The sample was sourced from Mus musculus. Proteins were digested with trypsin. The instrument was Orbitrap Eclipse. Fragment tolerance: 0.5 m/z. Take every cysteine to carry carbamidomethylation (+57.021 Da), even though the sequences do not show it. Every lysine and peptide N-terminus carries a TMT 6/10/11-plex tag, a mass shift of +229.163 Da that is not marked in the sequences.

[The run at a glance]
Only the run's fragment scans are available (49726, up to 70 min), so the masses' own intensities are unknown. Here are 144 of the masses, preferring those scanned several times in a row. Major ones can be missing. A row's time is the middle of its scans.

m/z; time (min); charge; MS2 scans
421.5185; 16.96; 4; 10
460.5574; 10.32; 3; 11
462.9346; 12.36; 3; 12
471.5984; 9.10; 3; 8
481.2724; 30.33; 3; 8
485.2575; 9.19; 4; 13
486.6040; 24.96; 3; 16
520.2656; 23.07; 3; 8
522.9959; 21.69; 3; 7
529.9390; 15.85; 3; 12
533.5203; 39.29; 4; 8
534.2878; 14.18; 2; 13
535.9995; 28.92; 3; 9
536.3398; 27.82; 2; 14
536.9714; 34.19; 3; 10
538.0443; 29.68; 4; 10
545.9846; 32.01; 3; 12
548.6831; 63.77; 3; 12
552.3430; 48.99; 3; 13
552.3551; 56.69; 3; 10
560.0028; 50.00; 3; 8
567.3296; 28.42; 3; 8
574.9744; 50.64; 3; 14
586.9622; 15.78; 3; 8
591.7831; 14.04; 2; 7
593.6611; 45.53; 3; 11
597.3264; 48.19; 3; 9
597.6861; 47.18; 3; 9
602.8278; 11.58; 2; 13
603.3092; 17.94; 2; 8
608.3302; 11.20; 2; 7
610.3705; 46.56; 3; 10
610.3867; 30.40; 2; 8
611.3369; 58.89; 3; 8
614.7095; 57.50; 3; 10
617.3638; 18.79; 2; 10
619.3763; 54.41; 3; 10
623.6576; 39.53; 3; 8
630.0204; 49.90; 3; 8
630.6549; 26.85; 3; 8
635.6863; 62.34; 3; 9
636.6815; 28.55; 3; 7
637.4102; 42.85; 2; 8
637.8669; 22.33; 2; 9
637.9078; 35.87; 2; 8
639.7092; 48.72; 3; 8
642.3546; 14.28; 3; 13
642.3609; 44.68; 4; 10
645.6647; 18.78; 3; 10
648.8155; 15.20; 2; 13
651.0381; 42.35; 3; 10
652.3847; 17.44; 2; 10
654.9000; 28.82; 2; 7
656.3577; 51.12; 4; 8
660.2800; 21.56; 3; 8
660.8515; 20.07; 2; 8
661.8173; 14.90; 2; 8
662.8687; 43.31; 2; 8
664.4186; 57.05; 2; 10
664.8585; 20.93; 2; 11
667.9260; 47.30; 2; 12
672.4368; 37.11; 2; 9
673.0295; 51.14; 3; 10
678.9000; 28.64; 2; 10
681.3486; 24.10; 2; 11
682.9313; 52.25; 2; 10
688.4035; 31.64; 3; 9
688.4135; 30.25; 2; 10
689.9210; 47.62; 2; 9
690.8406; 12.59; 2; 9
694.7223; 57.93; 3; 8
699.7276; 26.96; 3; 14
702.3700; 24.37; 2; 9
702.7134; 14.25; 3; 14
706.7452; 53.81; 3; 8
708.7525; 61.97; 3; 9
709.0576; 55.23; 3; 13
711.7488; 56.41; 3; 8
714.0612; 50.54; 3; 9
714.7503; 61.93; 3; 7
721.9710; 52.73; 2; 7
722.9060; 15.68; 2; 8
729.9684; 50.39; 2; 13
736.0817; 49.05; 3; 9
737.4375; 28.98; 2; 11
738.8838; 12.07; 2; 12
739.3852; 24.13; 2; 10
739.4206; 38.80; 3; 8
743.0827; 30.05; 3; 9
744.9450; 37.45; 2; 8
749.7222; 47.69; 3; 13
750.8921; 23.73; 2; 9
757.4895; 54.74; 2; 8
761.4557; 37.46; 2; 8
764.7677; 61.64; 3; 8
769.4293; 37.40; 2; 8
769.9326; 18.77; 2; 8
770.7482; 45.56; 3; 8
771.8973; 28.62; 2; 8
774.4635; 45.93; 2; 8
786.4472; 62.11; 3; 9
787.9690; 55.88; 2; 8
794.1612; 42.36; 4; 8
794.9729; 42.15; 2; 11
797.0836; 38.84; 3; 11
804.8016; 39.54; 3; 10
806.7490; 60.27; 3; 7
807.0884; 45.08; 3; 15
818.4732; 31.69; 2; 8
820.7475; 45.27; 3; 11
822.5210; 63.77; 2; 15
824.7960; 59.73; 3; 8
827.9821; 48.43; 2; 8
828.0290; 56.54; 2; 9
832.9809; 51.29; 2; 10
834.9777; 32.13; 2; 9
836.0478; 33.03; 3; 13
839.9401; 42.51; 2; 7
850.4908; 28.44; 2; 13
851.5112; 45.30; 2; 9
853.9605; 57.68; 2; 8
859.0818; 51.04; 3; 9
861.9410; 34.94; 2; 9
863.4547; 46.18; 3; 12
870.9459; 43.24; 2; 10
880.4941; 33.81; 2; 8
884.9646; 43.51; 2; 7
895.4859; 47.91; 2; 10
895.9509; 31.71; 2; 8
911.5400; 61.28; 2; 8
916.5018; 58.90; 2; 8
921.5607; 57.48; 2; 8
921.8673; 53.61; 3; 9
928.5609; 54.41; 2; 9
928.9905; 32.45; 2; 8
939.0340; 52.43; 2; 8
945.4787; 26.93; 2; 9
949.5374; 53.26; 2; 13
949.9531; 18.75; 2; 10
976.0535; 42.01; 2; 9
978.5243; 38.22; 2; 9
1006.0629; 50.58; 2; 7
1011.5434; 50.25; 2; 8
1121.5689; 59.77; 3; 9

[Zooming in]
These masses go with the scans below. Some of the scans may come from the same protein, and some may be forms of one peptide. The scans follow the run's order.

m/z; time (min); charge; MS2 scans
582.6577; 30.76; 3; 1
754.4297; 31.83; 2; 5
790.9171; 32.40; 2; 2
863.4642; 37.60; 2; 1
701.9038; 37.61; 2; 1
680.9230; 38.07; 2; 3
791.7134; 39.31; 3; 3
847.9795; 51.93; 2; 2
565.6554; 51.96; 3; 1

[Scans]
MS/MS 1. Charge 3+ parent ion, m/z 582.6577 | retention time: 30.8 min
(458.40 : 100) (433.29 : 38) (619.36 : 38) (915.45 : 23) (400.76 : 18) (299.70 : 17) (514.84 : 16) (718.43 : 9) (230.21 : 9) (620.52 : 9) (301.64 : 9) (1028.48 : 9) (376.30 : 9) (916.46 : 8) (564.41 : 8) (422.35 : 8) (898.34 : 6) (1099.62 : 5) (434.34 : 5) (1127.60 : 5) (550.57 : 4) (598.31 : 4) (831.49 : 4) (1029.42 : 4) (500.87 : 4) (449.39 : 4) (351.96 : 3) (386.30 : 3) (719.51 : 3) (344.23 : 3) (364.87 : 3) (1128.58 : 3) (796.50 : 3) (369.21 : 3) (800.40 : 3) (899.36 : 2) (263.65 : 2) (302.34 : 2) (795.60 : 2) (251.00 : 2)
Ions assigned: 376.30 -> y1 | 433.29 -> y2 | 619.36 -> y3 | 718.43 -> y4 | 831.49 -> y5 | 386.30 -> b1 | 598.31 -> b3 | 299.70 -> b3²⁺ | 800.40 -> b5 | 400.76 -> b5²⁺ | 915.45 -> b6 | 458.40 -> b6²⁺ | 1028.48 -> b7 | 514.84 -> b7²⁺ | 1127.60 -> b8 | 564.41 -> b8²⁺ | 449.39 -> b6-H2O²⁺ | 434.34 -> y2 isotope | 620.52 -> y3 isotope | 719.51 -> y4 isotope | 916.46 -> b6 isotope | 1029.42 -> b7 isotope | 1128.58 -> b8 isotope
Interpretation: RPDSDDIVWGK
Assignment confidence: 99%
From: Sucrase-isomaltase, intestinal (Mgam2-ps, A0A571BDS5)

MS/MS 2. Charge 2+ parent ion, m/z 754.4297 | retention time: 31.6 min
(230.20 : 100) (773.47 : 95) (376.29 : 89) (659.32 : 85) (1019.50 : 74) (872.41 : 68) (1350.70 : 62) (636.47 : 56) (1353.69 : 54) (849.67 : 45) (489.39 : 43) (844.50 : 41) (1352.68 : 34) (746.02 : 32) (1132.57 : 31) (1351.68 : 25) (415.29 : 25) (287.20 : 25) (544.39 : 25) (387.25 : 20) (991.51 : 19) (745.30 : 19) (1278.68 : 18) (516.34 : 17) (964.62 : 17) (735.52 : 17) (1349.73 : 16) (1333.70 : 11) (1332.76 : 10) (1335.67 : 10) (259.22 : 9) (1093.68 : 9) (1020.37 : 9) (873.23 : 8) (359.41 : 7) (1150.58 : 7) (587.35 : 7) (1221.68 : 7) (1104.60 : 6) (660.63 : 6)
Ions assigned: 376.29 -> y1 | 489.39 -> y2 | 636.47 -> y3 | 735.52 -> y4 | 849.67 -> y5 | 964.62 -> y6 | 1093.68 -> y7 | 1221.68 -> y8 | 287.20 -> b1 | 415.29 -> b2 | 544.39 -> b3 | 659.32 -> b4 | 773.47 -> b5 | 872.41 -> b6 | 1019.50 -> b7 | 1132.57 -> b8 | 259.22 -> a1 | 387.25 -> a2 | 516.34 -> a3 | 991.51 -> a7 | 1104.60 -> a8 | 873.23 -> b6 isotope | 1020.37 -> b7 isotope
Interpretation: GQEDNVFIK
Assignment confidence: 99%
From: Sucrase-isomaltase, intestinal (Mgam2-ps, A0A571BDS5)

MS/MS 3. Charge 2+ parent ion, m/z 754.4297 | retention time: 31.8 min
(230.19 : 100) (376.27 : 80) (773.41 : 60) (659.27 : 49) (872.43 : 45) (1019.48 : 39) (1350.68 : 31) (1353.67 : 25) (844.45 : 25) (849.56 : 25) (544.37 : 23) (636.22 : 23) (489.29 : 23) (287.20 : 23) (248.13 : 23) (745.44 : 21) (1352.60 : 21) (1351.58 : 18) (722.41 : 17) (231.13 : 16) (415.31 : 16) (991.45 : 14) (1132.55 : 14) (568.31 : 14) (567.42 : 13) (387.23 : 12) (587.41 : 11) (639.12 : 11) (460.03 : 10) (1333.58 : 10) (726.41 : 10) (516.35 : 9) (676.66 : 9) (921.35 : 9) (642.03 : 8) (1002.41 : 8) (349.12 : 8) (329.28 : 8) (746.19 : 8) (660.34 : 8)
Same precursor as scan 2 and at about the same time. The peaks in common include that scan's b4, b5, b6, b7, b8, y1, y2 and y5.
Ions assigned: 376.27 -> y1 | 489.29 -> y2 | 849.56 -> y5 | 287.20 -> b1 | 415.31 -> b2 | 544.37 -> b3 | 659.27 -> b4 | 773.41 -> b5 | 872.43 -> b6 | 1019.48 -> b7 | 1132.55 -> b8 | 1002.41 -> b7-NH3 | 387.23 -> a2 | 516.35 -> a3 | 844.45 -> a6 | 745.44 -> p-H2O²⁺ | 746.19 -> p-NH3²⁺ | 660.34 -> b4 isotope
Interpretation: GQEDNVFIK
Assignment confidence: 99%
From: Sucrase-isomaltase, intestinal (Mgam2-ps, A0A571BDS5)

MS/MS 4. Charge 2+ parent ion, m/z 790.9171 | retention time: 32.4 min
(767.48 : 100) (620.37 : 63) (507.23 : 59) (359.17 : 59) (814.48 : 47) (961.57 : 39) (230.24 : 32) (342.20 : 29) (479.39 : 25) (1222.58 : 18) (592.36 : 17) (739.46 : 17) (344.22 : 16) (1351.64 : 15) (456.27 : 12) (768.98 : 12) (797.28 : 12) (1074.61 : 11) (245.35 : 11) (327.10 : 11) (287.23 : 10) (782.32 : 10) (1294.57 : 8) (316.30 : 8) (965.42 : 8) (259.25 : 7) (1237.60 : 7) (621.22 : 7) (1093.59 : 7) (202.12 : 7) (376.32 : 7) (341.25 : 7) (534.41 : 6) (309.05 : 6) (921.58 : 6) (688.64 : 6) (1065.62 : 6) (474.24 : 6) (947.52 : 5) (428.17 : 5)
Ions assigned: 359.17 -> y3 | 814.48 -> y7 | 961.57 -> y8 | 1074.61 -> y9 | 1237.60 -> y10 | 1294.57 -> y11 | 287.23 -> b1 | 344.22 -> b2 | 507.23 -> b3 | 620.37 -> b4 | 767.48 -> b5 | 965.42 -> b7 | 1093.59 -> b8 | 1222.58 -> b9 | 341.25 -> y3-H2O | 342.20 -> y3-NH3 | 947.52 -> b7-H2O | 259.25 -> a1 | 316.30 -> a2 | 479.39 -> a3 | 592.36 -> a4 | 739.46 -> a5 | 1065.62 -> a8 | 621.22 -> b4 isotope
Interpretation: GGYIFPTQEPSR
Assignment confidence: 99%
From: Sucrase-isomaltase, intestinal (Mgam2-ps, A0A571BDS5)

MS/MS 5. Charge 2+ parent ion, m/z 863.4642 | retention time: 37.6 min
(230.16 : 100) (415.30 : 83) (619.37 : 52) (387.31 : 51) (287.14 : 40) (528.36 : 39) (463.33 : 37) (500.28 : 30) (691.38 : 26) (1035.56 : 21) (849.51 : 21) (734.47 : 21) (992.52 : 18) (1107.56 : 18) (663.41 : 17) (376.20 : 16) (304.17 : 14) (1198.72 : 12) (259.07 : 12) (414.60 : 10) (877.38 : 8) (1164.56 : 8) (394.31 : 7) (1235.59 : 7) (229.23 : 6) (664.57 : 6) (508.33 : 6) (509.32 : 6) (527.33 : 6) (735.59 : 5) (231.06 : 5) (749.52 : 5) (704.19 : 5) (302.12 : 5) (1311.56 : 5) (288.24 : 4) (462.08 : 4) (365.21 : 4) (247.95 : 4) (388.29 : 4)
Ions assigned: 376.20 -> y1 | 463.33 -> y2 | 619.37 -> y4 | 734.47 -> y5 | 849.51 -> y6 | 1035.56 -> y7 | 1198.72 -> y8 | 1311.56 -> y9 | 287.14 -> b1 | 415.30 -> b2 | 528.36 -> b3 | 691.38 -> b4 | 877.38 -> b5 | 992.52 -> b6 | 1107.56 -> b7 | 1164.56 -> b8 | 387.31 -> a2 | 500.28 -> a3 | 663.41 -> a4 | 1235.59 -> a9 | 735.59 -> y5 isotope
Interpretation: GQLYWDDGVSK
Assignment confidence: 99%
From: Sucrase-isomaltase, intestinal (Mgam2-ps, A0A571BDS5)

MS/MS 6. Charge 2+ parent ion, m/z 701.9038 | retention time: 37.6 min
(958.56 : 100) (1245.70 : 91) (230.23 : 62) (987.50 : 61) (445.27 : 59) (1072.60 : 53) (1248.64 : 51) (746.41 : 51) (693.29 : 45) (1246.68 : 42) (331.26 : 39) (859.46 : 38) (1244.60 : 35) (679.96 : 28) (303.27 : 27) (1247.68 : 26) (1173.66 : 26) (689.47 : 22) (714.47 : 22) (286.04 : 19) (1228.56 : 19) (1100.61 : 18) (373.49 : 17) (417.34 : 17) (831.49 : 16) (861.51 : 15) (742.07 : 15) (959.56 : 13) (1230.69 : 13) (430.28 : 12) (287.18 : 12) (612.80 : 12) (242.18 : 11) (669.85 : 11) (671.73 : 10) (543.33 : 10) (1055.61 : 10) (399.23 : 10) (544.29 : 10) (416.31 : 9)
Ions assigned: 416.31 -> y3 | 544.29 -> y4 | 714.47 -> y6 | 861.51 -> y7 | 958.56 -> y8 | 1072.60 -> y9 | 331.26 -> b1 | 445.27 -> b2 | 689.47 -> b4 | 746.41 -> b5 | 859.46 -> b6 | 987.50 -> b7 | 1100.61 -> b8 | 1228.56 -> b9 | 399.23 -> y3-NH3 | 1055.61 -> y9-NH3 | 417.34 -> a2 | 831.49 -> a6 | 303.27 -> a1 or y2 | 693.29 -> p-H2O²⁺ | 959.56 -> y8 isotope
Interpretation: TNPFGLQIQR
Assignment confidence: 99%
From: Sucrase-isomaltase, intestinal (Mgam2-ps, A0A571BDS5)

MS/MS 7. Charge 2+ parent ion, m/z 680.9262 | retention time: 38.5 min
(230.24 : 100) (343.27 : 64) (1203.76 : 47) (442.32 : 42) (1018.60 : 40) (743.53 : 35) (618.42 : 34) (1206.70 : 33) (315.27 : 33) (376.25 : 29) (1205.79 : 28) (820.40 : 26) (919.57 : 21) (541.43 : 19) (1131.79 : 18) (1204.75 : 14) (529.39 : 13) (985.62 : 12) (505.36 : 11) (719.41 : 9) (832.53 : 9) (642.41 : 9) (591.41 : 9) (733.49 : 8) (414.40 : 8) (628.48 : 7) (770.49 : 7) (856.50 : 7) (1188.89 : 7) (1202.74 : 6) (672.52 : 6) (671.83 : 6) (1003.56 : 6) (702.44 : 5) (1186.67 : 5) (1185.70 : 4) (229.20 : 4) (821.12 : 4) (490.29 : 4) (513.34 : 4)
Ions assigned: 376.25 -> y1 | 505.36 -> y2 | 618.42 -> y3 | 733.49 -> y4 | 820.40 -> y5 | 919.57 -> y6 | 1018.60 -> y7 | 343.27 -> b1 | 442.32 -> b2 | 541.43 -> b3 | 628.48 -> b4 | 743.53 -> b5 | 856.50 -> b6 | 985.62 -> b7 | 315.27 -> a1 | 414.40 -> a2 | 513.34 -> a3 | 671.83 -> p-H2O²⁺
Interpretation: LVVSDLEK
Assignment confidence: 99%
From: Sucrase-isomaltase, intestinal (Mgam2-ps, A0A571BDS5)

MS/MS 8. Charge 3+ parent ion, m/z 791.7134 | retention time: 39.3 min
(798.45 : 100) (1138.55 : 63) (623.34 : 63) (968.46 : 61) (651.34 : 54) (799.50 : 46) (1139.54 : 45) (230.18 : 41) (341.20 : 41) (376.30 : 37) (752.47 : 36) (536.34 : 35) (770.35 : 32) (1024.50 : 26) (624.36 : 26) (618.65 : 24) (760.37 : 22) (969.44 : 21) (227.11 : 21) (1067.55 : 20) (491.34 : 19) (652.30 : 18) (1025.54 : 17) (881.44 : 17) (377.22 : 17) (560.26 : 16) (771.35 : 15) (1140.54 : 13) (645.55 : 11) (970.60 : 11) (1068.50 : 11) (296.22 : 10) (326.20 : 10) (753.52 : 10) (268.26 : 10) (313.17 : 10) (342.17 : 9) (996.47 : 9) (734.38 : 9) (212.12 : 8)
Ions assigned: 376.30 -> y1 | 536.34 -> y2 | 623.34 -> y3 | 752.47 -> y4 | 881.44 -> y5 | 968.46 -> y6 | 1067.55 -> y7 | 491.34 -> b2 | 651.34 -> b3 | 326.20 -> b3²⁺ | 798.45 -> b4 | 1024.50 -> b6 | 734.38 -> y4-H2O | 996.47 -> a6 | 618.65 -> y9²⁺ or b8²⁺ | 1138.55 -> y8 or b7 | 624.36 -> y3 isotope | 652.30 -> b3 isotope | 753.52 -> y4 isotope | 799.50 -> b4 isotope | 969.44 -> y6 isotope | 1025.54 -> b6 isotope | 1068.50 -> y7 isotope
Interpretation: FNCFPENPAVSEESCK
Assignment confidence: 99%
From: Sucrase-isomaltase, intestinal (Mgam2-ps, A0A571BDS5)

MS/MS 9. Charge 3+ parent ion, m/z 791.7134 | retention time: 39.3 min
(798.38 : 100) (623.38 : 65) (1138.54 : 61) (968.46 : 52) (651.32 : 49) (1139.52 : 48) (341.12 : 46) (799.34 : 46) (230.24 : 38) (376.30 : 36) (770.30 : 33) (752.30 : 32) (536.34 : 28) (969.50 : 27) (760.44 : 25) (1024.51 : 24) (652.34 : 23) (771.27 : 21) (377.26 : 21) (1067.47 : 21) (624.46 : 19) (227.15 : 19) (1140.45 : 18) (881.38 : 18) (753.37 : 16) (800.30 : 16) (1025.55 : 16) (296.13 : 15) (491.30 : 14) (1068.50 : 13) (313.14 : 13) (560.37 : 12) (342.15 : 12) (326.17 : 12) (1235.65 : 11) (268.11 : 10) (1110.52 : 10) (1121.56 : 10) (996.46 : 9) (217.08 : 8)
The same precursor as scan 8 and at about the same time. Recurring here: scan 8's b6, y1, y2, y3, y4, y5, y6 and y7.
Ions assigned: 376.30 -> y1 | 536.34 -> y2 | 623.38 -> y3 | 752.30 -> y4 | 881.38 -> y5 | 968.46 -> y6 | 1067.47 -> y7 | 491.30 -> b2 | 651.32 -> b3 | 326.17 -> b3²⁺ | 798.38 -> b4 | 1024.51 -> b6 | 996.46 -> a6 | 1110.52 -> a7 | 1121.56 -> y8-NH3 or b7-NH3 | 1138.54 -> y8 or b7 | 1235.65 -> y9 or b8 | 624.46 -> y3 isotope | 652.34 -> b3 isotope | 753.37 -> y4 isotope | 799.34 -> b4 isotope | 969.50 -> y6 isotope | 1025.55 -> b6 isotope | 1068.50 -> y7 isotope
Interpretation: FNCFPENPAVSEESCK
Assignment confidence: 99%
From: Sucrase-isomaltase, intestinal (Mgam2-ps, A0A571BDS5)

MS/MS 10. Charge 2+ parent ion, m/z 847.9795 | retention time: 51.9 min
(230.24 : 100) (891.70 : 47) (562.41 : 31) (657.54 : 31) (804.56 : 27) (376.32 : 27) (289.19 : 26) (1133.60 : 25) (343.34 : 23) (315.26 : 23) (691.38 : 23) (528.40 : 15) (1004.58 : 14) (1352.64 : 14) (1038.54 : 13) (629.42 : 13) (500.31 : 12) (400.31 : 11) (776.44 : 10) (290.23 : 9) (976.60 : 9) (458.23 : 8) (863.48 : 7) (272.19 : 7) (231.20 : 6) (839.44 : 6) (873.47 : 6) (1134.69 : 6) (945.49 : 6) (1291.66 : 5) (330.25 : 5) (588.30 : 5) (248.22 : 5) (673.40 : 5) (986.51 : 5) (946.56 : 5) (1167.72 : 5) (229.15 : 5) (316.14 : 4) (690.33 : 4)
Ions assigned: 376.32 -> y1 | 562.41 -> y2 | 691.38 -> y3 | 891.70 -> y5 | 1038.54 -> y6 | 1167.72 -> y7 | 1352.64 -> y9 | 343.34 -> b1 | 400.31 -> b2 | 528.40 -> b3 | 657.54 -> b4 | 1004.58 -> b7 | 1133.60 -> b8 | 673.40 -> y3-H2O | 986.51 -> b7-H2O | 315.26 -> a1 | 500.31 -> a3 | 629.42 -> a4 | 776.44 -> a5 | 863.48 -> a6 | 976.60 -> a7 | 1291.66 -> a9 | 804.56 -> y4 or b5 | 1134.69 -> b8 isotope
Interpretation: LGQEFSIEWK
Assignment confidence: 99%
From: Sucrase-isomaltase, intestinal (Mgam2-ps, A0A571BDS5)

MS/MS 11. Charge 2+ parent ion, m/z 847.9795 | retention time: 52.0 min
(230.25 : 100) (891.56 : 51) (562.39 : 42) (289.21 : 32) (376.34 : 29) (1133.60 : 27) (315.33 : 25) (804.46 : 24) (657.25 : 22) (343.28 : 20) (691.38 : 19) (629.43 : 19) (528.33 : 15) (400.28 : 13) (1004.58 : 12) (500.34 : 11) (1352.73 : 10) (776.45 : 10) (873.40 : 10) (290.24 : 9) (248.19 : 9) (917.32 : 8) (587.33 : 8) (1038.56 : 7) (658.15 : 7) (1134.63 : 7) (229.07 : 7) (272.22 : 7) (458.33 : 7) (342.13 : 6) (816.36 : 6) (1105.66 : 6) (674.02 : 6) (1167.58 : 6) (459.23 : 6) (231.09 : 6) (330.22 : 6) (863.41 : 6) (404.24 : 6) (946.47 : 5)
Same precursor as scan 10 and at about the same time. Shared peaks include that scan's b8, y1, y2, y3, y5, y6, y7 and y9.
Ions assigned: 376.34 -> y1 | 562.39 -> y2 | 691.38 -> y3 | 891.56 -> y5 | 1038.56 -> y6 | 1167.58 -> y7 | 1352.73 -> y9 | 343.28 -> b1 | 400.28 -> b2 | 528.33 -> b3 | 657.25 -> b4 | 1004.58 -> b7 | 1133.60 -> b8 | 873.40 -> b6-H2O | 315.33 -> a1 | 500.34 -> a3 | 629.43 -> a4 | 776.45 -> a5 | 863.41 -> a6 | 1105.66 -> a8 | 804.46 -> y4 or b5 | 658.15 -> b4 isotope | 1134.63 -> b8 isotope
Interpretation: LGQEFSIEWK
Assignment confidence: 99%
From: Sucrase-isomaltase, intestinal (Mgam2-ps, A0A571BDS5)

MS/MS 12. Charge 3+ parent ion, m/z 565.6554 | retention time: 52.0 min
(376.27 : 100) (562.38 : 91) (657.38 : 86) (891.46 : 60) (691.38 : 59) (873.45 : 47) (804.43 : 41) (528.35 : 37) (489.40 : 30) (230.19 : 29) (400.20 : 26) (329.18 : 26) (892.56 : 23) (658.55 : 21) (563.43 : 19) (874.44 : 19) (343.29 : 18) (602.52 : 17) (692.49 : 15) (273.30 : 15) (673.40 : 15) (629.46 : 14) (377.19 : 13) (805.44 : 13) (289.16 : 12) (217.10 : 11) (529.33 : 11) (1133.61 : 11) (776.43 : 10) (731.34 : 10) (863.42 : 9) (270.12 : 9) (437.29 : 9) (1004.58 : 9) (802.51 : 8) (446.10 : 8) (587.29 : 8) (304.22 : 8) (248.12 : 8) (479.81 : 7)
Same neutral mass as scan 10, at another charge and at about the same time. Recurring here: scan 10's b2, b3, b4, b7, b8, y1, y2 and y3.
Ions assigned: 376.27 -> y1 | 562.38 -> y2 | 691.38 -> y3 | 343.29 -> b1 | 400.20 -> b2 | 528.35 -> b3 | 657.38 -> b4 | 329.18 -> b4²⁺ | 1004.58 -> b7 | 1133.61 -> b8 | 673.40 -> y3-H2O | 437.29 -> b6-H2O²⁺ or y5-H2O²⁺ | 446.10 -> b6²⁺ or y5²⁺ | 804.43 -> y4 or b5 | 873.45 -> b6-H2O or y5-H2O | 891.46 -> y5 or b6 | 377.19 -> y1 isotope | 529.33 -> b3 isotope | 563.43 -> y2 isotope | 658.55 -> b4 isotope | 692.49 -> y3 isotope
Interpretation: LGQEFSIEWK
Assignment confidence: 99%
From: Sucrase-isomaltase, intestinal (Mgam2-ps, A0A571BDS5)

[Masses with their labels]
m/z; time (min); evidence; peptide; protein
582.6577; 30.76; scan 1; RPDSDDIVWGK; Mgam2-ps
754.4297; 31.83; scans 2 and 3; GQEDNVFIK; Mgam2-ps
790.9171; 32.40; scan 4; GGYIFPTQEPSR; Mgam2-ps
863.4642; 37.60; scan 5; GQLYWDDGVSK; Mgam2-ps
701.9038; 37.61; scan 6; TNPFGLQIQR; Mgam2-ps
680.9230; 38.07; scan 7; LVVSDLEK; Mgam2-ps
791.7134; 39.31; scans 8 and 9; FNCFPENPAVSEESCK; Mgam2-ps
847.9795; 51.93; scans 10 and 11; LGQEFSIEWK; Mgam2-ps
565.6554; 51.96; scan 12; LGQEFSIEWK; Mgam2-ps

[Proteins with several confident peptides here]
- Scans 1, 2, 3, 4, 5, 6, 7, 8, 9, 10, 11 and 12: 8 peptides of Sucrase-isomaltase, intestinal (Mgam2-ps, A0A571BDS5). These scans cover residues 768-779, 803-813, 898-931, 1052-1061 and 1296-1315 of its 2379 residues.